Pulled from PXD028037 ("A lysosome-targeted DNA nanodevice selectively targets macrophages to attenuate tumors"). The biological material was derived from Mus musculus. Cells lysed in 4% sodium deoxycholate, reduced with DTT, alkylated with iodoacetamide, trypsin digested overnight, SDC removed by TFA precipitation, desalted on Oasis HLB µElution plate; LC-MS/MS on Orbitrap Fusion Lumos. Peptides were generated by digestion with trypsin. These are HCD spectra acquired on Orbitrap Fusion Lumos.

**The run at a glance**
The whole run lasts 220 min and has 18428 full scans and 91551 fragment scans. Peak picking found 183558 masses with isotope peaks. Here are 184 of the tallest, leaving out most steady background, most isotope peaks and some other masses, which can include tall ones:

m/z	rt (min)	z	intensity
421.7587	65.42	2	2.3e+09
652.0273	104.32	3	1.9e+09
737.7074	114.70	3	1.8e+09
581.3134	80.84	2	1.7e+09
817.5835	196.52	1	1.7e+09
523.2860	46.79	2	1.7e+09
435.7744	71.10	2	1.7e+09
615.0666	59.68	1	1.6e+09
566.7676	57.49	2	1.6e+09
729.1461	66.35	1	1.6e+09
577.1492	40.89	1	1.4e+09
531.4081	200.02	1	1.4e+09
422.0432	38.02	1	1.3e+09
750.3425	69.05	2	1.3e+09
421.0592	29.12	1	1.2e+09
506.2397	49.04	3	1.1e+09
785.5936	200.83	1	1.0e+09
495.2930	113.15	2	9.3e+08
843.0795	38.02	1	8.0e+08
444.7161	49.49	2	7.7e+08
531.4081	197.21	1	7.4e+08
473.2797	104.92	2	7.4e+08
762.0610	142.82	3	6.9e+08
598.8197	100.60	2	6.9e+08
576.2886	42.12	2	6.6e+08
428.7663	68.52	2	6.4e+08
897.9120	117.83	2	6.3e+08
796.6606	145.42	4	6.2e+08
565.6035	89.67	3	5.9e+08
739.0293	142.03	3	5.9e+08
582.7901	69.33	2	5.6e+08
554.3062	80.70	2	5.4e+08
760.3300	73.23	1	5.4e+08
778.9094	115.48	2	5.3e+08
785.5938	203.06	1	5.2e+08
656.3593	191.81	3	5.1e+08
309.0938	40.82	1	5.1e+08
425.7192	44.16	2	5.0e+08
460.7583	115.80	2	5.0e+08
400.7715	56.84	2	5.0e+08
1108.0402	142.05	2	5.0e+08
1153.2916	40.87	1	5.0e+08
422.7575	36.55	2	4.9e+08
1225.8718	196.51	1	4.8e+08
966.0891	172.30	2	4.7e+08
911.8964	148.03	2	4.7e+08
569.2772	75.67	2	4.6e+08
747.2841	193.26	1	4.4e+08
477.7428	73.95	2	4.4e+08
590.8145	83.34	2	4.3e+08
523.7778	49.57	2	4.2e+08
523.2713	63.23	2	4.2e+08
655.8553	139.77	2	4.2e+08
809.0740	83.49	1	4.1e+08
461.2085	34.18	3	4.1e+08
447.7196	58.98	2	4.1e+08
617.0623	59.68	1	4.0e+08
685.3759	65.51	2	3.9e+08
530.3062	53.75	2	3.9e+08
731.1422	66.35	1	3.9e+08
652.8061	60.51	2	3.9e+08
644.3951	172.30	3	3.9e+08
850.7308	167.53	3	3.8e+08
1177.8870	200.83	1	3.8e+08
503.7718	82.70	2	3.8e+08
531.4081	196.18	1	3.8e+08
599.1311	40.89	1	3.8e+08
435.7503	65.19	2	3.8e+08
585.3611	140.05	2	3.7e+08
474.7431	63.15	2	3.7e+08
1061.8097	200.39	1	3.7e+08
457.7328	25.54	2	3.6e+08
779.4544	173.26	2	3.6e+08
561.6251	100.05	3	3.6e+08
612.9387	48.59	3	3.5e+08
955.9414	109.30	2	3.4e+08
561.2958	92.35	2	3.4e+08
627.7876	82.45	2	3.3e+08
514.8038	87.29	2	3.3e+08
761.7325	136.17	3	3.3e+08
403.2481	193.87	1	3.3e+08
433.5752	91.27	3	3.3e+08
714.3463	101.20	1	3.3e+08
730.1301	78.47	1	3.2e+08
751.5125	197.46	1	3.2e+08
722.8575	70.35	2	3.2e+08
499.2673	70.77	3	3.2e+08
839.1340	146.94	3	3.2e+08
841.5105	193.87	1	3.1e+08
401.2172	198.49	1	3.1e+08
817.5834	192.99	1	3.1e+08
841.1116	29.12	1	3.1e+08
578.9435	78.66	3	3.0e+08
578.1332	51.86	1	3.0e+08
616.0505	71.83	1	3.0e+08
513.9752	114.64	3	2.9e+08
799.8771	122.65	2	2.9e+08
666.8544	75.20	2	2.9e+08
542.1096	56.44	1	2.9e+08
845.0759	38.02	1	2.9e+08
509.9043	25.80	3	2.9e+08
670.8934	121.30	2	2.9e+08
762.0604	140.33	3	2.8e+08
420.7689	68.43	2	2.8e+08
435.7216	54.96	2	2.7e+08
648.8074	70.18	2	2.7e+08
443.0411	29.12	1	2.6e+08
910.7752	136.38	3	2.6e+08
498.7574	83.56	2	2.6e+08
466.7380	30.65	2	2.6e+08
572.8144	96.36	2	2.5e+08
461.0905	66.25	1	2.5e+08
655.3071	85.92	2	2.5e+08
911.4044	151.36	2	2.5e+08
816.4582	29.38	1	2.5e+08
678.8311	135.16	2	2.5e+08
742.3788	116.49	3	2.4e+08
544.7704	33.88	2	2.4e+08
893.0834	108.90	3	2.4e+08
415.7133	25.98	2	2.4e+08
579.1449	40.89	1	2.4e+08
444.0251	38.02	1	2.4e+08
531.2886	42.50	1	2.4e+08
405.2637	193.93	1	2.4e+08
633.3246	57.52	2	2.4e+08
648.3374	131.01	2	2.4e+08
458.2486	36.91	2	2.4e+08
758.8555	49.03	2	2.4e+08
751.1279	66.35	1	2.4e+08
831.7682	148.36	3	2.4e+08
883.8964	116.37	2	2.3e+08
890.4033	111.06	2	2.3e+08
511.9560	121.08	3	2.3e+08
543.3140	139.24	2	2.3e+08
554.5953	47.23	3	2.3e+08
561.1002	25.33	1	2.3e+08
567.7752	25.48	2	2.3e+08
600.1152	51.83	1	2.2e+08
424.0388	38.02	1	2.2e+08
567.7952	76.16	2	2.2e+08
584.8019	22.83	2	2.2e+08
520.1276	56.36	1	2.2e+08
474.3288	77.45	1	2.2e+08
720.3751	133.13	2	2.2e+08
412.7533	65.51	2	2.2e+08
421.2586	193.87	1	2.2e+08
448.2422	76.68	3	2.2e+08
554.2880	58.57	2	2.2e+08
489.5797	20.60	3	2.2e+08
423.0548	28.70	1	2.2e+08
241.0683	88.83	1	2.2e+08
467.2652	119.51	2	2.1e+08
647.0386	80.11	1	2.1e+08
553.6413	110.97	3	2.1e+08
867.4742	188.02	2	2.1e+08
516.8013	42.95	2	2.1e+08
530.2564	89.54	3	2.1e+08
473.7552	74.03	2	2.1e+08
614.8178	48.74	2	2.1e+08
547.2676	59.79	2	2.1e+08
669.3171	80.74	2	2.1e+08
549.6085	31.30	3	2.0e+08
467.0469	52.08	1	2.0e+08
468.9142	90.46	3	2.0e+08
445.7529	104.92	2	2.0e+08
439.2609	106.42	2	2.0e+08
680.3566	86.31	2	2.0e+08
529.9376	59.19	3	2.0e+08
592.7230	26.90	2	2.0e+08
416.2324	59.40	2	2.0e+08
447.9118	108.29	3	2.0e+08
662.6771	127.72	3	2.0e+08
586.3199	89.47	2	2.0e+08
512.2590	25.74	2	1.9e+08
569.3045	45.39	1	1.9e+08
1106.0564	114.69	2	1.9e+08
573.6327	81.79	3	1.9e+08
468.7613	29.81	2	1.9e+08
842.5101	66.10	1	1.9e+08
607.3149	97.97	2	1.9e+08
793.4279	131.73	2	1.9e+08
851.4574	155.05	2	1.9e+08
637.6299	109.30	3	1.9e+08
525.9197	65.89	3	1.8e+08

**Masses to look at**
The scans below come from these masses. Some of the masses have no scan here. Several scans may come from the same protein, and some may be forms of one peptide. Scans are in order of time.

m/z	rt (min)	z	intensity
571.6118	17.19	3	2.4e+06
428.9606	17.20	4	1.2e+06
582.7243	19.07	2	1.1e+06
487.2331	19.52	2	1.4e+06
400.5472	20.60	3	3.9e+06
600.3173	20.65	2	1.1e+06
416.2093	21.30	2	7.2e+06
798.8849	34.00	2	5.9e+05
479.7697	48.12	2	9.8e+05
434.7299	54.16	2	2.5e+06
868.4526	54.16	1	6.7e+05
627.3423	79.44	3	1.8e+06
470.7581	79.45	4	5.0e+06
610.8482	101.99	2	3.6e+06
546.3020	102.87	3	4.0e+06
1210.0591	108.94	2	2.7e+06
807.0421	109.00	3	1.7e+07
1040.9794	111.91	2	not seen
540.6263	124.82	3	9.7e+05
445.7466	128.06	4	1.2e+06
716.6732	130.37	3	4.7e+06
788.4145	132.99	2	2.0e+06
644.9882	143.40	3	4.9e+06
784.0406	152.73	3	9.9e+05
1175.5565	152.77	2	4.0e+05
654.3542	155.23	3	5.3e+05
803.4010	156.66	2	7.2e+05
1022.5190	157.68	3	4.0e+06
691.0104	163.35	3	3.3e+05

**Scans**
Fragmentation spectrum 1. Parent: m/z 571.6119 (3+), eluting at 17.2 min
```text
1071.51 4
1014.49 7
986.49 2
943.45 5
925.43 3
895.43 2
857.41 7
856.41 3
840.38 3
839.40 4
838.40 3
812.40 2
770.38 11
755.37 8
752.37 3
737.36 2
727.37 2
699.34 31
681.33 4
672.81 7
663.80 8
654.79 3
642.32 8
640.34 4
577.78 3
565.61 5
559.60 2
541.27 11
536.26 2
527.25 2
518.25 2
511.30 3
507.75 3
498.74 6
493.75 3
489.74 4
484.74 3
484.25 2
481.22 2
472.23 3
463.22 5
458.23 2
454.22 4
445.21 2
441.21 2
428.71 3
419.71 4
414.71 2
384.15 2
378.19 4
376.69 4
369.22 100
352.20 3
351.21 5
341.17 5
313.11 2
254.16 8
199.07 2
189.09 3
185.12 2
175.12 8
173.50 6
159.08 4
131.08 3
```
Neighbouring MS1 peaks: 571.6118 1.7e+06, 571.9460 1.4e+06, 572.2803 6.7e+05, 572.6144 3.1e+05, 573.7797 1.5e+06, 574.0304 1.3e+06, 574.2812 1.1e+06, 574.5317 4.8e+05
Matches:
- RPKEEDTSAGTGDPPR	0.99
Peak identities:
| m/z | ion |
|---|---|
| 369.22 | y3+ |
| 699.34 | y7+ |
| 770.38 | y8+ |
| 541.27 | y5+ |
| 755.37 | b6+ |
| 175.12 | y1+ |
| 663.80 | b13-H2O++ |
| 642.32 | y6+ |
| 254.16 | b2+ |
| 857.41 | y9+ |
| 672.81 | b13++ |
| 1014.49 | b9+ |
| 498.74 | b9-H2O++ |
| 565.61 | prec-H2O+++ |
| 943.45 | b8+ |
| 341.17 | y7-H2O++ |
| 463.22 | b8-H2O++ |
| 351.21 | y3-H2O+ |
| 1071.51 | b10+ |
| 419.71 | b7-H2O++ |
| 640.34 | b5+ |
| 376.69 | y8-H2O++ |
| 159.08 | internal SA |
| 378.19 | b6++ |
| 681.33 | y7-H2O+ |
| 838.40 | b7-H2O+ |
| 840.38 | y9-NH3+ |
| 925.43 | b8-H2O+ |
| 131.08 | internal SA-CO |
| 577.78 | b11-H2O++ |
| 352.20 | y3-NH3+ |
| 856.41 | b7+ |
| 511.30 | b4+ |
| 472.23 | b8++ |
| 507.75 | b9++ |
| 752.37 | y8-H2O+ |
| 189.09 | internal TS |
| 428.71 | b7++ |
| 986.49 | a9+ |
| 484.25 | y4+ |
| 737.36 | b6-H2O+ |
| 185.12 | y3++ |
| 527.25 | b10-H2O++ |
| 536.26 | b10++ |
| 727.37 | a6+ |

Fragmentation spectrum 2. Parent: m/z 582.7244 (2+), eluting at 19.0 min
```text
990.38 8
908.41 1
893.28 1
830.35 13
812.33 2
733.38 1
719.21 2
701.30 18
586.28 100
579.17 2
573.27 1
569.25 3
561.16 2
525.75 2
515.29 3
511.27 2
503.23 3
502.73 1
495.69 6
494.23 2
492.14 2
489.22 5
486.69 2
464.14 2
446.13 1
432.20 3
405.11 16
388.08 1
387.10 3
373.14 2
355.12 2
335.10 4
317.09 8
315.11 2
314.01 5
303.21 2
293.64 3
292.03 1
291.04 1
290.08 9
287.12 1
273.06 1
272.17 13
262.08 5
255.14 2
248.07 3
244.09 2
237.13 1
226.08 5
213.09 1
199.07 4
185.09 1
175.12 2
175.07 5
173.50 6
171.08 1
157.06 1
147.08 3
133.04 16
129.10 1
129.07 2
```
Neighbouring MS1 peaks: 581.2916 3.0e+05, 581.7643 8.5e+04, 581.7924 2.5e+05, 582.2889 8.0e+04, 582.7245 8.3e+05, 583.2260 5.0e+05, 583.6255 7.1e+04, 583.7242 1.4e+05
Matches:
- SSC[+57.0215]EDPGC[+57.0215]PR	0.99
Peak identities:
| m/z | ion |
|---|---|
| 586.28 | y5+ |
| 701.30 | y6+ |
| 133.04 | immonium C(cam) |
| 405.11 | internal C[+57.0215]ED |
| 830.35 | y7+ |
| 272.17 | y2+ |
| 290.08 | internal C[+57.0215]E |
| 317.09 | b3-H2O+ |
| 990.38 | y8+ |
| 495.69 | y8++ |
| 175.07 | b2+ |
| 489.22 | y4+ |
| 262.08 | internal C[+57.0215]E-CO |
| 335.10 | b3+ |
| 147.08 | a2+ |
| 293.64 | y5++ |
| 248.07 | internal SC[+57.0215] |
| 387.10 | internal C[+57.0215]ED-H2O |
| 569.25 | y5-NH3+ |
| 432.20 | y3+ |
| 175.12 | y1+ |
| 812.33 | y7-H2O+ |
| 486.69 | y8-H2O++ |
| 579.17 | b5+ |
| 315.11 | internal PGC[+57.0215] |
| 561.16 | b5-H2O+ |
| 492.14 | internal SC[+57.0215]ED |
| 464.14 | b4+ |
| 255.14 | y2-NH3+ |
| 893.28 | b8+ |
| 446.13 | b4-H2O+ |
| 157.06 | b2-H2O+ |
| 185.09 | internal DP-CO |
| 213.09 | internal DP |

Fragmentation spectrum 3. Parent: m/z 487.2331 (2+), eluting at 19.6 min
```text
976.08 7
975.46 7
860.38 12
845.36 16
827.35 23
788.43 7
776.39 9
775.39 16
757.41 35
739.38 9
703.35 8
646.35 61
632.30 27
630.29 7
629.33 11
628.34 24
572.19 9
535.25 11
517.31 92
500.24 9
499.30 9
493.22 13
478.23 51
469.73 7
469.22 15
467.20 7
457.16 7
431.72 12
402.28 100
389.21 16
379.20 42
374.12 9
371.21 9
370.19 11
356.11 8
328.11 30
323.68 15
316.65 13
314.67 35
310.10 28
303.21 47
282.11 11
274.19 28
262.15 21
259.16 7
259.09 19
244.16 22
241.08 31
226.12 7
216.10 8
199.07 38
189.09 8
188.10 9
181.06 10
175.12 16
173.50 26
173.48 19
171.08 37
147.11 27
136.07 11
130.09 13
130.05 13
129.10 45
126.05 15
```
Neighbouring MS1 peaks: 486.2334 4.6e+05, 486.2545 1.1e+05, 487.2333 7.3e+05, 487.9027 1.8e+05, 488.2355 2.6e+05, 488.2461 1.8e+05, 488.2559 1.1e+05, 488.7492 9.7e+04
Matches:
- [-17.0265]-QSEEDVRK	0.99
Peak identities:
| m/z | ion |
|---|---|
| 402.28 | y3+ |
| 517.31 | y4+ |
| 646.35 | y5+ |
| 478.23 | prec-H2O++ |
| 303.21 | y2+ |
| 129.10 | y1-H2O+ |
| 379.20 | y6-H2O++ |
| 199.07 | b2+ |
| 171.08 | a2+ |
| 314.67 | y5-H2O++ |
| 241.08 | internal EE-H2O |
| 328.11 | b3+ |
| 310.10 | b3-H2O+ |
| 147.11 | y1+ |
| 628.34 | y5-H2O+ |
| 827.35 | b7+ |
| 259.09 | internal EE |
| 775.39 | y6+ |
| 323.68 | y5++ |
| 130.09 | y1-NH3+ |
| 431.72 | y7++ |
| 629.33 | y5-NH3+ |
| 181.06 | b2-H2O+ |
| 499.30 | y4-H2O+ |
| 572.19 | b5+ |
| 500.24 | internal EDVR |
| 374.12 | internal EED |
| 356.11 | internal EED-H2O |
| 457.16 | b4+ |
| 259.16 | y4++ |

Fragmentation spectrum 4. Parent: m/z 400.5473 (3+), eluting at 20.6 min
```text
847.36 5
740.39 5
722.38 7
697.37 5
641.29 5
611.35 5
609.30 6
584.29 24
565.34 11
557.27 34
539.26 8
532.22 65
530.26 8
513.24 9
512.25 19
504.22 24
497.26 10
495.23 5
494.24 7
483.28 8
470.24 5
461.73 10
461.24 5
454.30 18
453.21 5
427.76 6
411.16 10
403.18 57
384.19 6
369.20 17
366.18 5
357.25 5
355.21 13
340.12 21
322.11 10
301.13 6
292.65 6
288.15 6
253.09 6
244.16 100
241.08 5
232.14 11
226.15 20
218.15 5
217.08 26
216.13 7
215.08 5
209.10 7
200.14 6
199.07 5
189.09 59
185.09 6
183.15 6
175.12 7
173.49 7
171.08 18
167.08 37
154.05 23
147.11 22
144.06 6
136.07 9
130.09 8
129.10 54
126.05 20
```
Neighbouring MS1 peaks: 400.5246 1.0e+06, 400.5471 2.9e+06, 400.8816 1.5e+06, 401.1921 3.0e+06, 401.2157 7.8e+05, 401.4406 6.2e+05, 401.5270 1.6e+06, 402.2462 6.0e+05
Matches:
- SEEGSKQPLPK	0.99
Peak identities:
| m/z | ion |
|---|---|
| 244.16 | y2+ |
| 189.09 | a2+ |
| 129.10 | y1-H2O+ |
| 217.08 | b2+ |
| 147.11 | y1+ |
| 226.15 | y2-H2O+ |
| 454.30 | y4+ |
| 565.34 | y5-NH3+ |
| 130.09 | y1-NH3+ |
| 483.28 | y9-H2O++ |
| 427.76 | y8++ |
| 301.13 | b6-NH3++ |
| 357.25 | y3+ |
| 199.07 | b2-H2O+ |
Looks chimeric with: RMDEISDHAK, 3+, precursor 401.19. Ions: y2+ 218.15, b2+ 288.15, y3+ 355.21, b3+ 403.18, y4+ 470.24, b4+ 532.22, y5+ 557.27, b7+ 847.36

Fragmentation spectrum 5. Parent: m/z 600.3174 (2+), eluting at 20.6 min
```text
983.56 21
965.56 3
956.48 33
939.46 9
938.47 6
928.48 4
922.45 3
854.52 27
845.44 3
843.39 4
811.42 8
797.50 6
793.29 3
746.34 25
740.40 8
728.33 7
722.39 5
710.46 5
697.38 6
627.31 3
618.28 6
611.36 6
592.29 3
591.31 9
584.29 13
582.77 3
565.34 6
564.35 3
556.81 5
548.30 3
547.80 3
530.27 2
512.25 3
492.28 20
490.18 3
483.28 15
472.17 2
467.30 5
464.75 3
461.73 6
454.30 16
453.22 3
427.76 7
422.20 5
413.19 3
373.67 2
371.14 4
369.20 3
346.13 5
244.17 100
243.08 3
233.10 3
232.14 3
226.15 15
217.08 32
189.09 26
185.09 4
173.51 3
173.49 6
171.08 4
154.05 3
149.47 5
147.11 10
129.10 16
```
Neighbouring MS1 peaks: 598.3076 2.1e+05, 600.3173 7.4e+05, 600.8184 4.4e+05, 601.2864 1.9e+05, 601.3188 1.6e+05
The same neutral mass as scan 4, at another charge and at about the same time. Shared peaks include that scan's b2+, y1+, y2+, y4+ and y8++.
Matches:
- SEEGSKQPLPK	0.99
Peak identities:
| m/z | ion |
|---|---|
| 244.17 | y2+ |
| 956.48 | b9+ |
| 217.08 | b2+ |
| 854.52 | y8+ |
| 189.09 | a2+ |
| 746.34 | b7+ |
| 983.56 | y9+ |
| 492.28 | y9++ |
| 129.10 | y1-H2O+ |
| 454.30 | y4+ |
| 483.28 | y9-H2O++ |
| 226.15 | y2-H2O+ |
| 147.11 | y1+ |
| 591.31 | prec-H2O++ |
| 728.33 | b7-H2O+ |
| 427.76 | y8++ |
| 618.28 | b6+ |
| 938.47 | b9-H2O+ |
| 797.50 | y7+ |
| 565.34 | y5-NH3+ |
| 346.13 | b3+ |
| 422.20 | b8++ |
| 710.46 | y6+ |
| 556.81 | y10++ |
| 467.30 | internal KQPL |
| 928.48 | a9+ |
| 843.39 | b8+ |
| 548.30 | y10-H2O++ M+1 |
| 965.56 | y9-H2O+ |
| 547.80 | y10-H2O++ |
| 490.18 | b5+ |
| 413.19 | b8-H2O++ |
| 472.17 | b5-H2O+ |
| 373.67 | b7++ |
Looks chimeric with: EMQNLSQHGR, 2+, precursor 600.28. Ions: y2+ 232.14, y3+ 369.20, y5+ 584.29, y6+ 697.38, y7+ 811.42

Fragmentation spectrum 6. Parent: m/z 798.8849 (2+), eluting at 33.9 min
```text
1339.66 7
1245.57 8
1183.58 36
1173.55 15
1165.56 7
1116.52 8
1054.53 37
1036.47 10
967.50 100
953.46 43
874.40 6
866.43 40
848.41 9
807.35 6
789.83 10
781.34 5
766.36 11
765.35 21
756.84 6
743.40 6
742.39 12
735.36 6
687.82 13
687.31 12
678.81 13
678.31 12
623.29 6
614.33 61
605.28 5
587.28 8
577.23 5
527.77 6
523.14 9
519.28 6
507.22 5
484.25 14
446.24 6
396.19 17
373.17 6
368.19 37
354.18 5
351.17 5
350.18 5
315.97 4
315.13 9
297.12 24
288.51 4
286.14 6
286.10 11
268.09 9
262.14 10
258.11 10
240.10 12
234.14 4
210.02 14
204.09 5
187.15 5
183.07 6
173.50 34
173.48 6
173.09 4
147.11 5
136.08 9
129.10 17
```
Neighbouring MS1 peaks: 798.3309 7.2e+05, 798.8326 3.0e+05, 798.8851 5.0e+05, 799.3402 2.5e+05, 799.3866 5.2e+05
Matches:
- EQGVESPGAQPASSPR	0.99
Peak identities:
| m/z | ion |
|---|---|
| 967.50 | y10+ |
| 614.33 | y6+ |
| 1054.53 | y11+ |
| 368.19 | internal AQPA |
| 1183.58 | y12+ |
| 297.12 | b3-H2O+ |
| 396.19 | b4-H2O+ |
| 484.25 | y10++ |
| 240.10 | b2-H2O+ |
| 742.39 | y7+ |
| 258.11 | b2+ |
| 315.13 | b3+ |
| 1339.66 | y14+ |
| 1165.56 | y12-H2O+ |
| 527.77 | y11++ |
| 446.24 | y4+ |
| 373.17 | internal GVES |
| 286.14 | internal GVE |
| 354.18 | internal PGAQ |

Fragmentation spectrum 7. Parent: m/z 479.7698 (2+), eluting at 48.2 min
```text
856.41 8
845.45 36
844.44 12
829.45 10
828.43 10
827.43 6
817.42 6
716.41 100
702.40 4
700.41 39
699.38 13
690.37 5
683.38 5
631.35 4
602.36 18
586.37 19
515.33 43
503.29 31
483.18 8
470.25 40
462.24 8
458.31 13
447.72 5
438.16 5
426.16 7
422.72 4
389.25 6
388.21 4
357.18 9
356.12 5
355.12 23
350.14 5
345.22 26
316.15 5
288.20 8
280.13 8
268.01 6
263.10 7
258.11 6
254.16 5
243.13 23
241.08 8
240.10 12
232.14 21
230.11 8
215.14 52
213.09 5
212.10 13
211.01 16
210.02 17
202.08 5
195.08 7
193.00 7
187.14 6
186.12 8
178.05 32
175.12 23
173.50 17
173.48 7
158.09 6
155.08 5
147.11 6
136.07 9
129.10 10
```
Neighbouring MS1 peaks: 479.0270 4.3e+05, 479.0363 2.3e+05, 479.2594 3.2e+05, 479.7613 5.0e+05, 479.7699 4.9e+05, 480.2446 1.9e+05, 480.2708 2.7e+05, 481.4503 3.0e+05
Matches:
- LENVNTLR	0.99
Peak identities:
| m/z | ion |
|---|---|
| 716.41 | y6+ |
| 215.14 | a2+ |
| 845.45 | y7+ |
| 503.29 | y4+ |
| 243.13 | b2+ |
| 175.12 | y1+ |
| 602.36 | y5+ |
| 699.38 | y6-NH3+ |
| 828.43 | y7-NH3+ |
| 357.18 | b3+ |
| 288.20 | y2+ |
| 158.09 | y1-NH3+ |
| 827.43 | y7-H2O+ |
| 389.25 | y3+ |
Looks chimeric with: QENAGLLGR, 2+, precursor 479.26. Ions: y2+ 232.14, b2+ 258.11, y3+ 345.22, y4+ 458.31, y5+ 515.33, y6+ 586.37, y7+ 700.41, y8+ 829.45

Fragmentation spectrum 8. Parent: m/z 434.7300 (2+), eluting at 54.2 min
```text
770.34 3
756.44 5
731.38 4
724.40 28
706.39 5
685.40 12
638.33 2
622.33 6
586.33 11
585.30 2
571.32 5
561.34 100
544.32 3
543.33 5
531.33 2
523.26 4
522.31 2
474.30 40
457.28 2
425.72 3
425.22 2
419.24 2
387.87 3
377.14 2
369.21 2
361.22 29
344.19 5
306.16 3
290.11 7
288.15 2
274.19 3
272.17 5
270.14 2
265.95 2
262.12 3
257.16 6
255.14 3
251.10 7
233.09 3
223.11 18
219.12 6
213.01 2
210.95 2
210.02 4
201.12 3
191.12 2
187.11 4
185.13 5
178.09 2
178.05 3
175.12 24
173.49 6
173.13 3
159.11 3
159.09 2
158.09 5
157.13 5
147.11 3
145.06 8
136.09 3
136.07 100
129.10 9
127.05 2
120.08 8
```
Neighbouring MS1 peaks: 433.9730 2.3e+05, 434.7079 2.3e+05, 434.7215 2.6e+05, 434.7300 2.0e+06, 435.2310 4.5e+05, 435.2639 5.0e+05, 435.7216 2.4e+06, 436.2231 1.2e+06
Matches:
- GSYSLSVR	0.99
Peak identities:
| m/z | ion |
|---|---|
| 136.07 | immonium Y |
| 561.34 | y5+ |
| 474.30 | y4+ |
| 361.22 | y3+ |
| 724.40 | y6+ |
| 175.12 | y1+ |
| 223.11 | internal SY-CO |
| 145.06 | b2+ |
| 251.10 | internal SY |
| 290.11 | b3-H2O+ |
| 257.16 | y2-NH3+ |
| 158.09 | y1-NH3+ |
| 344.19 | y3-NH3+ |
| 543.33 | y5-H2O+ |
| 706.39 | y6-H2O+ |
| 272.17 | y5-H2O++ |
| 187.11 | internal SV |
| 274.19 | y2+ |
| 159.11 | internal SV-CO |
| 173.13 | internal SL-CO |
| 425.72 | prec-H2O++ |
| 201.12 | internal SL |
| 233.09 | internal SY-H2O |
| 127.05 | b2-H2O+ |
| 288.15 | internal SLS |
| 377.14 | b4-H2O+ |
| 270.14 | internal SLS-H2O |
| 457.28 | y4-NH3+ |

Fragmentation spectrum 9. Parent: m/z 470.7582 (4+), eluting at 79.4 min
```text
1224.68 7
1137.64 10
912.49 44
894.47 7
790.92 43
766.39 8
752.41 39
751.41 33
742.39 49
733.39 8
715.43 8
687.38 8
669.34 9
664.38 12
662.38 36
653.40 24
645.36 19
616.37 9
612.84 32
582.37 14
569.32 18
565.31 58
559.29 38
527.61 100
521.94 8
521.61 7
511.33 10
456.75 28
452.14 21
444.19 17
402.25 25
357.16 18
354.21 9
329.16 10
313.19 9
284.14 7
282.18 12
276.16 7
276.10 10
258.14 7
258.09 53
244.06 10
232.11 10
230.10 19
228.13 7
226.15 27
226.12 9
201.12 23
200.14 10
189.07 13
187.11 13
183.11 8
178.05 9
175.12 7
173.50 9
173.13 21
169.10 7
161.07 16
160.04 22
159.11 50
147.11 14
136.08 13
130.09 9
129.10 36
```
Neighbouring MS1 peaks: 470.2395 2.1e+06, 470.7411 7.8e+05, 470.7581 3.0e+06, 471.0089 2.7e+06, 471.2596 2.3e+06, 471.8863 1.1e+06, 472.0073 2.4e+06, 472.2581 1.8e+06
Matches:
- LSVPC[+57.0215]VSPKPQKPWEK	0.99
Peak identities:
| m/z | ion |
|---|---|
| 527.61 | y13+++ |
| 258.09 | internal PC[+57.0215] |
| 159.11 | internal SV-CO |
| 742.39 | y12++ |
| 912.49 | y7+ |
| 790.92 | y13++ |
| 559.29 | y4+ |
| 129.10 | y1-H2O+ |
| 662.38 | y11++ |
| 612.84 | y10++ |
| 456.75 | y7++ |
| 226.15 | internal PK |
| 201.12 | b2+ |
| 173.13 | a2+ |
| 230.10 | internal PC[+57.0215]-CO |
| 357.16 | internal VPC[+57.0215] |
| 569.32 | y9++ |
| 444.19 | internal SVPC[+57.0215] |
| 147.11 | y1+ |
| 187.11 | internal SV |
| 282.18 | b3-H2O+ |
| 1137.64 | y9+ |
| 354.21 | internal KPQ |
| 669.34 | internal PC[+57.0215]VSPK |
| 226.12 | internal PQ |
| 313.19 | internal SPK |
| 130.09 | y1-NH3+ |
| 766.39 | internal PQKPWE |
| 687.38 | y5+ |
| 183.11 | b2-H2O+ |
| 733.39 | y12-H2O++ |
| 276.16 | y2+ |
| 169.10 | internal SV-H2O |
| 1224.68 | y10+ |
| 258.14 | y2-H2O+ |
| 284.14 | internal PW |

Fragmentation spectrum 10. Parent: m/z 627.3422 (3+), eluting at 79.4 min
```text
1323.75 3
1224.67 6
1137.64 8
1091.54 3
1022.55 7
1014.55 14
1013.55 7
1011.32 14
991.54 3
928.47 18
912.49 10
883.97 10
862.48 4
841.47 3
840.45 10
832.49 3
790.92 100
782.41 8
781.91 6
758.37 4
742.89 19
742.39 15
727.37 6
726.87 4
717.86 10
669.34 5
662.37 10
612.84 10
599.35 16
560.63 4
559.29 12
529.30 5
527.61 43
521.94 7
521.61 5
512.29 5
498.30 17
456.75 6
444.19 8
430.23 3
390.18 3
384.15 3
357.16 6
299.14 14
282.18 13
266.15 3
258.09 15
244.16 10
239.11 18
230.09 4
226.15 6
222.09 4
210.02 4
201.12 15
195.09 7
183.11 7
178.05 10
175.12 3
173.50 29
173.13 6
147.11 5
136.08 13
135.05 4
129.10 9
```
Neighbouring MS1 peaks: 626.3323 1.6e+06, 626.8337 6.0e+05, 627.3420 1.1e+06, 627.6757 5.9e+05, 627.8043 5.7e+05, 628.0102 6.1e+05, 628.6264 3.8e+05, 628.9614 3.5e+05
Same neutral mass as scan 9, at another charge and at about the same time. The peaks in common include scan 9's y7++, y9+, y10+, y10++, y11++, y12++, y13++ and y13+++.
Matches:
- LSVPC[+57.0215]VSPKPQKPWEK	0.99
Peak identities:
| m/z | ion |
|---|---|
| 790.92 | y13++ |
| 527.61 | y13+++ |
| 742.89 | y12++ M+1 |
| 742.39 | y12++ |
| 201.12 | b2+ |
| 258.09 | internal PC[+57.0215] |
| 282.18 | b3-H2O+ |
| 559.29 | y4+ |
| 662.37 | y11++ |
| 912.49 | y7+ |
| 840.45 | y14++ |
| 883.97 | y15++ |
| 612.84 | y10++ |
| 129.10 | y1-H2O+ |
| 444.19 | internal SVPC[+57.0215] |
| 782.41 | y13-NH3++ |
| 1137.64 | y9+ |
| 183.11 | b2-H2O+ |
| 226.15 | internal PK |
| 456.75 | y7++ |
| 1224.67 | y10+ |
| 173.13 | a2+ |
| 781.91 | y13-H2O++ |
| 357.16 | internal VPC[+57.0215] |
| 669.34 | internal PC[+57.0215]VSPK |
| 512.29 | y8-NH3++ |
| 147.11 | y1+ |
| 560.63 | y14+++ |
| 230.09 | internal PC[+57.0215]-CO |
| 1323.75 | y11+ |
Looks chimeric with: YYGINDPVADK, 2+, precursor 627.80. Ions: b3+ 384.15, y5+ 529.30, y7+ 758.37, y9+ 928.47, y10+ 1091.54

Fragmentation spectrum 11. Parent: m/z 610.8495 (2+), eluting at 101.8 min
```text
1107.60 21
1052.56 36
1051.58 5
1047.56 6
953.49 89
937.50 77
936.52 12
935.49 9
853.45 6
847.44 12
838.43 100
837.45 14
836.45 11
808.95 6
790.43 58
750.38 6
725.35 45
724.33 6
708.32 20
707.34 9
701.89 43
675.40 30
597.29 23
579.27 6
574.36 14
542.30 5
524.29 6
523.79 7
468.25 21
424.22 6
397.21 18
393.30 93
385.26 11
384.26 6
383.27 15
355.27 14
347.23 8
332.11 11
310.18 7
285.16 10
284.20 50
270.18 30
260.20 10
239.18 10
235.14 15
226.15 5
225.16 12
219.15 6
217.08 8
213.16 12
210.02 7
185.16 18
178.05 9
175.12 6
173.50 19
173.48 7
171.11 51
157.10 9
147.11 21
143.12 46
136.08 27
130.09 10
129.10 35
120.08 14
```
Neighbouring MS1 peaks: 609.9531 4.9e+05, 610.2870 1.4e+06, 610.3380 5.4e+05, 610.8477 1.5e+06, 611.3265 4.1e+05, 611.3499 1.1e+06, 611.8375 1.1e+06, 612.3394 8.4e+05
Matches:
- LGIVLQEASYK	0.99
Peak identities:
| m/z | ion |
|---|---|
| 838.43 | y7+ |
| 937.50 | y8+ |
| 171.11 | b2+ |
| 284.20 | b3+ |
| 143.12 | a2+ |
| 725.35 | y6+ |
| 129.10 | y1-H2O+ |
| 270.18 | internal GIV |
| 136.08 | immonium Y |
| 597.29 | y5+ |
| 468.25 | y4+ |
| 147.11 | y1+ |
| 1107.60 | y10+ |
| 708.32 | y6-NH3+ |
| 185.16 | internal IV-CO |
| 397.21 | y3+ |
| 383.27 | b4+ |
| 355.27 | a4+ |
| 213.16 | internal IV |
| 130.09 | y1-NH3+ |
| 707.34 | y6-H2O+ |
| 310.18 | y2+ |
| 579.27 | y5-H2O+ |

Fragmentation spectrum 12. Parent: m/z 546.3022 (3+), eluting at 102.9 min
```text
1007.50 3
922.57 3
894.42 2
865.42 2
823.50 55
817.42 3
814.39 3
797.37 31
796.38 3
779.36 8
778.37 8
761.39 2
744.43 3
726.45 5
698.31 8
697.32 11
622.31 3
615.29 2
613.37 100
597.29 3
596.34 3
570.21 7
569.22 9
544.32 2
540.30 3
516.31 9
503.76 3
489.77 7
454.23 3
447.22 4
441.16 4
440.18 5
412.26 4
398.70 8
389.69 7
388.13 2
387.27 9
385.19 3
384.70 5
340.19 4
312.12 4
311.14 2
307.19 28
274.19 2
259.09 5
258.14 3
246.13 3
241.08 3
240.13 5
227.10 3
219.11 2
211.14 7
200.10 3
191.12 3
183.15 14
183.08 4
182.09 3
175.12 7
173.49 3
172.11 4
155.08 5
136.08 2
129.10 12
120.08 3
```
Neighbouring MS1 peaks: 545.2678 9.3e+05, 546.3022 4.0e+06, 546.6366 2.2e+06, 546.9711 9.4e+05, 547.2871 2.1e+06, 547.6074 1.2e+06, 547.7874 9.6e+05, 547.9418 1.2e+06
Matches:
- QAEEEKVPLPELVR	0.99
Peak identities:
| m/z | ion |
|---|---|
| 613.37 | y5+ |
| 823.50 | y7+ |
| 797.37 | b7-NH3+ |
| 307.19 | y5++ |
| 183.15 | internal PL-CO |
| 697.32 | b6-H2O+ |
| 569.22 | b5-H2O+ |
| 387.27 | y3+ |
| 516.31 | y4+ |
| 398.70 | b7-H2O++ |
| 211.14 | internal PL |
| 570.21 | b5-NH3+ |
| 175.12 | y1+ |
| 726.45 | y6+ |
| 259.09 | internal EE |
| 440.18 | b4-H2O+ |
| 240.13 | internal EK-H2O |
| 447.22 | b8-H2O++ |
| 172.11 | a2+ |
| 412.26 | y7++ |
| 183.08 | b2-NH3+ |
| 441.16 | b4-NH3+ |
| 312.12 | b3-NH3+ |
| 340.19 | internal LPE |
| 1007.50 | b9-NH3+ |
| 814.39 | b7+ |
| 540.30 | prec-H2O+++ |
| 227.10 | internal PE |
| 182.09 | b2-H2O+ |
| 241.08 | internal EE-H2O |
| 596.34 | y5-NH3+ |
| 200.10 | b2+ |
| 922.57 | y8+ |
| 796.38 | b7-H2O+ |
| 503.76 | b9-H2O++ |
| 258.14 | internal EK |
| 274.19 | y2+ |
| 388.13 | internal EEE |
| 311.14 | b3-H2O+ |
| 894.42 | b8-NH3+ |

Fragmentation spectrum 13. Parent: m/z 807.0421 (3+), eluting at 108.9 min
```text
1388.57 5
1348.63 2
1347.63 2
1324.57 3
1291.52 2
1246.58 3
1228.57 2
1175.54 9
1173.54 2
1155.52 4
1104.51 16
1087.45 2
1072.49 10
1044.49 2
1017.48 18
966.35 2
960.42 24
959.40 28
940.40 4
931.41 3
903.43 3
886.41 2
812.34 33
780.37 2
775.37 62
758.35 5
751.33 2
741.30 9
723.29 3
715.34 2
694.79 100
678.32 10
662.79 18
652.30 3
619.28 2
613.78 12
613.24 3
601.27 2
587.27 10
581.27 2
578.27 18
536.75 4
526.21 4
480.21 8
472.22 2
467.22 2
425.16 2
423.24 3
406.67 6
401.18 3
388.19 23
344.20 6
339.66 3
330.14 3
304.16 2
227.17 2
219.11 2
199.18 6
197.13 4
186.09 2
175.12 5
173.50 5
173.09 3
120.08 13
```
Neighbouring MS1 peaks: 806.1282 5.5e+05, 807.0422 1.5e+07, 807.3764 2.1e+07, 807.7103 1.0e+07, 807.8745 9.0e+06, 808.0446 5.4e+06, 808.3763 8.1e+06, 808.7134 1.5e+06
Matches:
- [+42.0106]-MNHTSQAFITAASGGQPPNYER	0.99
Peak identities:
| m/z | ion |
|---|---|
| 775.37 | y6+ |
| 812.34 | b7+ |
| 959.40 | b8+ |
| 388.19 | y6++ |
| 578.27 | b10-H2O++ |
| 1017.48 | y9+ |
| 1104.51 | y10+ |
| 120.08 | immonium F |
| 613.78 | b11-H2O++ |
| 678.32 | y5+ |
| 587.27 | b10++ |
| 1072.49 | b9+ |
| 741.30 | b6+ |
| 1175.54 | y11+ |
| 480.21 | b8++ |
| 406.67 | b7++ |
| 758.35 | y6-NH3+ |
| 175.12 | y1+ |
| 526.21 | b4+ |
| 536.75 | b9++ |
| 1155.52 | b10-H2O+ |
| 330.14 | internal SGGQ |
| 931.41 | a8+ |
| 723.29 | b6-H2O+ |
| 903.43 | y7+ |
| 173.09 | internal TA |
| 339.66 | y5++ |
| 613.24 | b5+ |
| 1246.58 | y12+ |
| 425.16 | b3+ |
| 472.22 | y8-NH3++ |
| 601.27 | internal PPNYE |
| 1348.63 | y13+ M+1 |
| 581.27 | y4+ |
| 304.16 | y2+ |
| 1173.54 | b10+ |
| 886.41 | y7-NH3+ |
| 186.09 | internal GQ |
| 1044.49 | a9+ |
| 1228.57 | y12-H2O+ |
| 1347.63 | y13+ |
| 467.22 | y3+ |
Looks chimeric with: IIPGFM[+15.9949]C[+57.0215]QGGDFTR, 2+, precursor 807.87. Ions: b2+ 227.17, y3+ 423.24, y6+ 652.30, y7+ 780.37, y8+ 940.40, y11+ 1291.52, y12+ 1388.57

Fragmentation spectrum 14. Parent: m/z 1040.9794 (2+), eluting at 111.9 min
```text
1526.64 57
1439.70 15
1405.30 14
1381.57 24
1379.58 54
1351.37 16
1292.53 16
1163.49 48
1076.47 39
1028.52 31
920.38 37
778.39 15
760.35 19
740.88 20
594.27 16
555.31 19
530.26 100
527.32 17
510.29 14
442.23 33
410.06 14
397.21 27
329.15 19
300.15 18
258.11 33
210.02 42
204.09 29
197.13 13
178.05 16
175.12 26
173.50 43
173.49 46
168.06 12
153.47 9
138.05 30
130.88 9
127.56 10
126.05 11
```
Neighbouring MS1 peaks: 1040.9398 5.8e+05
Matches:
- LGEAALFSESGVC[+57.0215]TEPEER	0.99
Peak identities:
| m/z | ion |
|---|---|
| 530.26 | y4+ |
| 1526.64 | y13+ |
| 1379.58 | y12+ |
| 1163.49 | y10+ |
| 1076.47 | y9+ |
| 920.38 | y7+ |
| 258.11 | internal GEA |
| 442.23 | b5+ |
| 175.12 | y1+ |
| 555.31 | b6+ |
| 760.35 | y6+ |
| 329.15 | internal GEAA |
| 300.15 | b3+ |
| 527.32 | a6+ |
| 1292.53 | y11+ |

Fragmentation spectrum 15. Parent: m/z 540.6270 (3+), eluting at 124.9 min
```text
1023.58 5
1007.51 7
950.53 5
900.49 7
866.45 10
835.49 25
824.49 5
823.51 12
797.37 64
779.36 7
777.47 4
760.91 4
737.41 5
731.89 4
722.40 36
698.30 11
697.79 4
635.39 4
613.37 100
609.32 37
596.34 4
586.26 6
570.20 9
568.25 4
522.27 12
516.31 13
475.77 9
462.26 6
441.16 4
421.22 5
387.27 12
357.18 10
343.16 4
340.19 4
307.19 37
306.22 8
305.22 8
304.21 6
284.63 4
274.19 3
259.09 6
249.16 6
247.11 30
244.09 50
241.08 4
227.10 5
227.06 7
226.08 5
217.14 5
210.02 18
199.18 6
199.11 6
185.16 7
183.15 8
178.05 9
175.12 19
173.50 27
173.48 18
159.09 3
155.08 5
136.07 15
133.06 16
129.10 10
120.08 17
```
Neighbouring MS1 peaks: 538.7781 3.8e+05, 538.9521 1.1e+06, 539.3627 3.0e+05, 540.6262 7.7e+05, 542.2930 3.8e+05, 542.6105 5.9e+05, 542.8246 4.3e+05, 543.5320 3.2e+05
Compared with scan 12, this peptide measures about 17.03 Da lighter. Recurring here: scan 12's y1+, y2+, y3+, y4+, y5+, y5++ and y7+. Moved by the same mass: scan 12's b7+ to 797.37.
Matches:
- [-17.0265]-QAEEEKVPLPELVR	0.99
Peak identities:
| m/z | ion |
|---|---|
| 613.37 | y5+ |
| 797.37 | b7+ |
| 307.19 | y5++ |
| 175.12 | y1+ |
| 516.31 | y4+ |
| 387.27 | y3+ |
| 823.51 | y7+ |
| 698.30 | b6+ |
| 570.20 | b5+ |
| 779.36 | b7-H2O+ |
| 1007.51 | b9+ |
| 155.08 | a2+ |
| 596.34 | y5-NH3+ |
| 340.19 | internal LPE |
| 441.16 | b4+ |
| 274.19 | y2+ |

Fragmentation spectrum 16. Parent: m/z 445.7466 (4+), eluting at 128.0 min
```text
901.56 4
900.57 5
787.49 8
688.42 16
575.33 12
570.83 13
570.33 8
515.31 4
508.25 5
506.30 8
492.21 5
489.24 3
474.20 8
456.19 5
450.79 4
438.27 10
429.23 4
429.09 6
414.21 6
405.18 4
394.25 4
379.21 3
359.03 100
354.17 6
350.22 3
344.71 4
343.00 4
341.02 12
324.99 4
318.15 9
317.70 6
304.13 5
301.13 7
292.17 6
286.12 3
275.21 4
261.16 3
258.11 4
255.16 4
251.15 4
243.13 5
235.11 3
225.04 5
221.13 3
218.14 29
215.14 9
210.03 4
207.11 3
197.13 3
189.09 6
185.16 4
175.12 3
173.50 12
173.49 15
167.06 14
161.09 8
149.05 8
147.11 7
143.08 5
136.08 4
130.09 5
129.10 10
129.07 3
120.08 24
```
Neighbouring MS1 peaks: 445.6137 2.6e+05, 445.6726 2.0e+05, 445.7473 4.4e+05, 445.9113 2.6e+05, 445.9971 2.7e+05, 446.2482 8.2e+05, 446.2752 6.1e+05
Matches:
- STFSSLQELVLHYKK	0.99
Peak identities:
| m/z | ion |
|---|---|
| 120.08 | immonium F |
| 688.42 | y5+ |
| 570.83 | y9-NH3++ |
| 575.33 | y4+ |
| 129.10 | y1-H2O+ |
| 438.27 | y3+ |
| 318.15 | b3-H2O+ |
| 787.49 | y6+ |
| 506.30 | y8-H2O++ |
| 161.09 | a2+ |
| 570.33 | y9-H2O++ |
| 147.11 | y1+ |
| 414.21 | internal LHY |
| 189.09 | b2+ |
| 130.09 | y1-NH3+ |
| 492.21 | b5-H2O+ |
| 900.57 | y7+ |
| 429.23 | internal HYK |
| 405.18 | b4-H2O+ |
| 394.25 | y6++ |
| 450.79 | y7++ |
| 515.31 | y8++ |
| 136.08 | immonium Y |
| 344.71 | y5++ |
| 275.21 | y2+ |
| 350.22 | internal VLH |

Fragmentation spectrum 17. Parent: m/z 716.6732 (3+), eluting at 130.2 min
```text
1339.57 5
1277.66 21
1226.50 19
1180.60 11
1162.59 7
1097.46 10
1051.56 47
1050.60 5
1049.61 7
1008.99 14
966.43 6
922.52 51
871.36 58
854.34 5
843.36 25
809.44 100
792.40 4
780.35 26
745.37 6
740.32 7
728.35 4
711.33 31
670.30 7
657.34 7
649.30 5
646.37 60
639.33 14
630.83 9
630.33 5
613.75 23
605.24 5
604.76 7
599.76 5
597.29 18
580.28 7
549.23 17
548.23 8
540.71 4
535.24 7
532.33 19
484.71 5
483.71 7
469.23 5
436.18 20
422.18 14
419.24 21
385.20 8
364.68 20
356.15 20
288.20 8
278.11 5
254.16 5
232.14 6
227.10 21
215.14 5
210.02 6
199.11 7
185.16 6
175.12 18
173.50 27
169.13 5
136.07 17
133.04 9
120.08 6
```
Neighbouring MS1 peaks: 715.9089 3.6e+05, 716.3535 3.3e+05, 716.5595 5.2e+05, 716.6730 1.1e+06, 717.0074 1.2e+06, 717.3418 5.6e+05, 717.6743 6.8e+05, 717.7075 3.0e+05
Matches:
- MPRPDNC[+57.0215]PEELYNIMIR	0.99
Peak identities:
| m/z | ion |
|---|---|
| 809.44 | y6+ |
| 646.37 | y5+ |
| 871.36 | b7+ |
| 922.52 | y7+ |
| 1051.56 | y8+ |
| 711.33 | b6+ |
| 843.36 | a7+ |
| 613.75 | b10++ |
| 1277.66 | y10+ |
| 419.24 | y3+ |
| 227.10 | internal PE |
| 356.15 | internal PEE |
| 436.18 | b7++ |
| 532.33 | y4+ |
| 1226.50 | b10+ |
| 597.29 | b5+ |
| 175.12 | y1+ |
| 549.23 | b9++ |
| 136.07 | immonium Y |
| 639.33 | y10++ |
| 1008.99 | y16++ |
| 1180.60 | y9+ |
| 1097.46 | b9+ |
| 630.83 | y10-NH3++ |
| 133.04 | immonium C(cam) |
| 385.20 | b3+ |
| 288.20 | y2+ |
| 740.32 | internal PRPDNC[+57.0215] |
| 670.30 | b11++ |
| 1162.59 | y9-H2O+ |
| 580.28 | internal PRPDN |
| 199.11 | internal PE-CO |
| 1339.57 | b11+ |
| 254.16 | internal PR |
| 484.71 | b8++ |
| 469.23 | internal PEEL |
| 278.11 | internal YN |
| 605.24 | b10-NH3++ |
| 630.33 | y10-H2O++ |
| 540.71 | b9-NH3++ |

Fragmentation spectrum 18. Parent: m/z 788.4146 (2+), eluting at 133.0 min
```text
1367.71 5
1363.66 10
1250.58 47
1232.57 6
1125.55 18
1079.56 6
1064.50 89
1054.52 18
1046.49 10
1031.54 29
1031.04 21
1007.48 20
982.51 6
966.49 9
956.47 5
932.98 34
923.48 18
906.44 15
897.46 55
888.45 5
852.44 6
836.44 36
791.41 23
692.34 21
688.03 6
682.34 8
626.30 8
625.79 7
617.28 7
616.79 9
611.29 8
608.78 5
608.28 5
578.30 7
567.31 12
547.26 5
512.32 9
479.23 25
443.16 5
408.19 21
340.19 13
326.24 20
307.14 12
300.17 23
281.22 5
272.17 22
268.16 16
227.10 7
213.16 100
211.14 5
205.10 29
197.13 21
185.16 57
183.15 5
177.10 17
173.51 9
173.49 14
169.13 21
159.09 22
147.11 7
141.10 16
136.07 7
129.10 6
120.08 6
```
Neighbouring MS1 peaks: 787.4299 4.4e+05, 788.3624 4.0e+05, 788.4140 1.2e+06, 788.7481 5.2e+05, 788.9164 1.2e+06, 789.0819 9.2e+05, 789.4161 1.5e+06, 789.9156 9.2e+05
Matches:
- LVIWGTDVNVATC[+57.0215]K	0.99
Peak identities:
| m/z | ion |
|---|---|
| 213.16 | b2+ |
| 1064.50 | y10+ |
| 185.16 | a2+ |
| 1250.58 | y11+ |
| 479.23 | y4+ |
| 791.41 | y7+ |
| 300.17 | internal IW |
| 272.17 | internal IW-CO |
| 159.09 | immonium W |
| 692.34 | y6+ |
| 408.19 | y3+ |
| 1007.48 | y9+ |
| 326.24 | b3+ |
| 906.44 | y8+ |
| 307.14 | y2+ |
| 1363.66 | y12+ |
| 1046.49 | y10-H2O+ |
| 616.79 | y11-H2O++ |
| 512.32 | b4+ |
| 682.34 | y12++ |
| 626.30 | y11++ M+1 |
| 578.30 | y5+ |
| 147.11 | y1+ |
| 617.28 | y11-NH3++ |
| 625.79 | y11++ |
| 129.10 | y1-H2O+ |
| 1232.57 | y11-H2O+ |

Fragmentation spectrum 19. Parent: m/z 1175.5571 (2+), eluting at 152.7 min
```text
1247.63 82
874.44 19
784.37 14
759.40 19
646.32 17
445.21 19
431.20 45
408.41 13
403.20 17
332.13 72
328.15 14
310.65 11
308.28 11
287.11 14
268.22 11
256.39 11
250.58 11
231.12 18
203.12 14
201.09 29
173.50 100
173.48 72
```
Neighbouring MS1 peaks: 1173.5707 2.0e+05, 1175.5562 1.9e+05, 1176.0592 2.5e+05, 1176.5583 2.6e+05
Matches:
- AEMVVDPETMPYLDIANQTGR	0.90
Peak identities:
| m/z | ion |
|---|---|
| 1247.63 | y11+ |
| 332.13 | b3+ |
| 431.20 | b4+ |
| 201.09 | b2+ |
| 445.21 | internal MVVD |
| 759.40 | y7+ |
| 874.44 | y8+ |
| 231.12 | internal MV |
| 403.20 | a4+ |
| 646.32 | y6+ |
| 203.12 | internal MV-CO |
| 328.15 | internal PET |

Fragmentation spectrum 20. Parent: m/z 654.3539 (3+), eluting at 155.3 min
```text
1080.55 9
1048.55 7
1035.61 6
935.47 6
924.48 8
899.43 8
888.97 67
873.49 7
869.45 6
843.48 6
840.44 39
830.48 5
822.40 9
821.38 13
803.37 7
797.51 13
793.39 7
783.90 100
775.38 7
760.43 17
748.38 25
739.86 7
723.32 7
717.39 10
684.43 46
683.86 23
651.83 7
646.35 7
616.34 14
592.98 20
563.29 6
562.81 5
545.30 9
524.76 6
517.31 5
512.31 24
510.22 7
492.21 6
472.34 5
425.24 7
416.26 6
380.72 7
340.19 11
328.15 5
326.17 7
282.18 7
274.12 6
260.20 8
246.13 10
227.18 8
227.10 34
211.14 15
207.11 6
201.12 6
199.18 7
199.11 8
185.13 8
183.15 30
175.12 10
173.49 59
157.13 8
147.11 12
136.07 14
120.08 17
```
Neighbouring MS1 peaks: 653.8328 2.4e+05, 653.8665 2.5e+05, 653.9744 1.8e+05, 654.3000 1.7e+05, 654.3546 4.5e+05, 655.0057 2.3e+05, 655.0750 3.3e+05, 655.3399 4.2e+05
Matches: unidentified

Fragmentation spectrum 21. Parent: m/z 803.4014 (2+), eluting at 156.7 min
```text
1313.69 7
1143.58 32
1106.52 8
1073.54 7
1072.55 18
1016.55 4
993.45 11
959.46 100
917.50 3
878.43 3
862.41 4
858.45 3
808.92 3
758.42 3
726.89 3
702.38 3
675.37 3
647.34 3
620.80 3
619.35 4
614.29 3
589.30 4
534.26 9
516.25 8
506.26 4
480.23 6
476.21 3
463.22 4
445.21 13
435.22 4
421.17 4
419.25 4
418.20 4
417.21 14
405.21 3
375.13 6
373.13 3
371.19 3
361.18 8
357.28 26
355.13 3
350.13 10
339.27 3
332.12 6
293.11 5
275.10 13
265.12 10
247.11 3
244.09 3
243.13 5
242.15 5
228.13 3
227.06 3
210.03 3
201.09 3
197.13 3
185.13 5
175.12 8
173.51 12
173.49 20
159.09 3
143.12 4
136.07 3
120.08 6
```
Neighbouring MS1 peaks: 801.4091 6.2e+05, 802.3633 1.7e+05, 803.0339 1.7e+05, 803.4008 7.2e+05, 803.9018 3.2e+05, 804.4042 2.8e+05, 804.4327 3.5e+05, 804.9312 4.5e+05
Matches:
- EYGIALPC[+57.0215]LLDADR	0.99
Peak identities:
| m/z | ion |
|---|---|
| 959.46 | y8+ |
| 1143.58 | y10+ |
| 1072.55 | y9+ |
| 445.21 | b4-H2O+ |
| 275.10 | b2-H2O+ |
| 265.12 | a2+ |
| 350.13 | b3+ |
| 534.26 | b5+ |
| 361.18 | y3+ |
| 175.12 | y1+ |
| 516.25 | b5-H2O+ |
| 1313.69 | y12+ |
| 480.23 | y8++ |
| 332.12 | b3-H2O+ |
| 293.11 | b2+ |
| 242.15 | internal GIA |
| 185.13 | internal IA |
| 506.26 | a5+ |
| 862.41 | y7+ |
| 435.22 | a4+ |
| 463.22 | b4+ |
| 589.30 | y5+ |
| 405.21 | internal YGIA |
| 647.34 | b6+ |
| 702.38 | y6+ |
| 476.21 | y4+ |
| 136.07 | immonium Y |

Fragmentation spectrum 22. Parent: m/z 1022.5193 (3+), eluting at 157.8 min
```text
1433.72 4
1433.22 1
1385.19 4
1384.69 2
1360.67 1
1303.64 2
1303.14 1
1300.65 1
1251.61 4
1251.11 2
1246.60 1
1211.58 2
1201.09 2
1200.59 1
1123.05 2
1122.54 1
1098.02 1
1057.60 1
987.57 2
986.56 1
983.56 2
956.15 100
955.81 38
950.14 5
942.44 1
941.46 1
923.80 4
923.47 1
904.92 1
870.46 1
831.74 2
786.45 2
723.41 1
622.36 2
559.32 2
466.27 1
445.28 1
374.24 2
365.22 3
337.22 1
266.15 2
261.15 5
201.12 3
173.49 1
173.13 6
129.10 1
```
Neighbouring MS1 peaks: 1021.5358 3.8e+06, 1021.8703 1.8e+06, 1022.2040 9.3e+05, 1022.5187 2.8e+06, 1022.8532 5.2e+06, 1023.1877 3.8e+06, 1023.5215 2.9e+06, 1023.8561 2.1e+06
Matches: no peptide assigned

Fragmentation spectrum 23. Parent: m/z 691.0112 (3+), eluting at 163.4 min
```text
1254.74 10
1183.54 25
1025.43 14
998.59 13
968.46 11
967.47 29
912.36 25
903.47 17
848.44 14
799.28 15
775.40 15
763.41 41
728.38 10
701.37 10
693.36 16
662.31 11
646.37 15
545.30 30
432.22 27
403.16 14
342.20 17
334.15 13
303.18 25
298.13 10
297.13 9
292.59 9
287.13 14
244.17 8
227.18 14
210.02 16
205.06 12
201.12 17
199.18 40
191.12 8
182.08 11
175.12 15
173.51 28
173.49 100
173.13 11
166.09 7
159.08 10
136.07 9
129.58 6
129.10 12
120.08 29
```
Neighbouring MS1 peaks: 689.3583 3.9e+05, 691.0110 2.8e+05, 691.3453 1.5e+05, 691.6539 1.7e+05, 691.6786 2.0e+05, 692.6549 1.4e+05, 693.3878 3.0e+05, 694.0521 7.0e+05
Matches:
- LIDFSAQISEGM[+15.9949]AFIEQR	0.99
Peak identities:
| m/z | ion |
|---|---|
| 763.41 | y6+ |
| 199.18 | a2+ |
| 545.30 | y4+ |
| 967.47 | y8+ |
| 120.08 | immonium F |
| 432.22 | y3+ |
| 1183.54 | y10+ |
| 303.18 | y2+ |
| 903.47 | y8-CH4SO+ |
| 342.20 | b3+ |
| 175.12 | y1+ |
| 775.40 | b7+ |
| 287.13 | internal SAQ |
| 227.18 | b2+ |

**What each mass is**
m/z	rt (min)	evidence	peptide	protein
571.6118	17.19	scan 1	RPKEEDTSAGTGDPPR	Usp5
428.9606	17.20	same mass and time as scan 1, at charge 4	RPKEEDTSAGTGDPPR	Usp5
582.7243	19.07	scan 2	SSC[+57.0215]EDPGC[+57.0215]PR	Hck
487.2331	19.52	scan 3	[-17.0265]-QSEEDVRK	Nub1
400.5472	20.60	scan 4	SEEGSKQPLPK	Hck
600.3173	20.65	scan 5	SEEGSKQPLPK	Hck
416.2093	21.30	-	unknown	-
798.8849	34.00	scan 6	EQGVESPGAQPASSPR	Txlna
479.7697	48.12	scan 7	LENVNTLR	Nub1
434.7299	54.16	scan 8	GSYSLSVR	Hck
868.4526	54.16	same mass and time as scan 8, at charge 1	GSYSLSVR	Hck
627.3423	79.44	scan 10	LSVPC[+57.0215]VSPKPQKPWEK	Hck
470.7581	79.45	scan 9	LSVPC[+57.0215]VSPKPQKPWEK	Hck
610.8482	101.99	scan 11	LGIVLQEASYK	Coro2a
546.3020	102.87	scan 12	QAEEEKVPLPELVR	Usp5
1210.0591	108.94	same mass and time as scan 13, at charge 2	[+42.0106]-MNHTSQAFITAASGGQPPNYER	Ifitm3
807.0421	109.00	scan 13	[+42.0106]-MNHTSQAFITAASGGQPPNYER	Ifitm3
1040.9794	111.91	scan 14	LGEAALFSESGVC[+57.0215]TEPEER	Uncharacterized protein FLJ45252 homolog (Q6PIU9)
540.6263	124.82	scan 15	[-17.0265]-QAEEEKVPLPELVR	Usp5
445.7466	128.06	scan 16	STFSSLQELVLHYKK	Hck
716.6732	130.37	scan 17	MPRPDNC[+57.0215]PEELYNIMIR	Hck
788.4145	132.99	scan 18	LVIWGTDVNVATC[+57.0215]K	Mcm4
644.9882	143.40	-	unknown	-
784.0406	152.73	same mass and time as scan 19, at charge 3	AEMVVDPETMPYLDIANQTGR	Nub1
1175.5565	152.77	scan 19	AEMVVDPETMPYLDIANQTGR	Nub1
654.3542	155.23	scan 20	unknown	-
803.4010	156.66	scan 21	EYGIALPC[+57.0215]LLDADR	Nub1
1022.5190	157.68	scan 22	unknown	-
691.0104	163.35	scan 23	LIDFSAQISEGM[+15.9949]AFIEQR	Hck

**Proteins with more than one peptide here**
- Scans 1, 12 and 15: 2 peptides of Ubiquitin carboxyl-terminal hydrolase 5 (Usp5, P56399). These scans cover residues 78-93 and 511-524 of its 858 residues.
- Scans 2, 4, 5, 8, 9, 10, 16, 17 and 23: 7 peptides of Tyrosine-protein kinase HCK (Hck, P08103). These scans cover residues 5-14, 176-183, 212-226, 235-250, 345-373 and 474-490 of its 524 residues.
- Scans 3, 7, 19 and 21: 4 peptides of NEDD8 ultimate buster 1 (Nub1, P54729). These scans cover residues 161-168, 201-221, 251-264 and 432-439 of its 614 residues.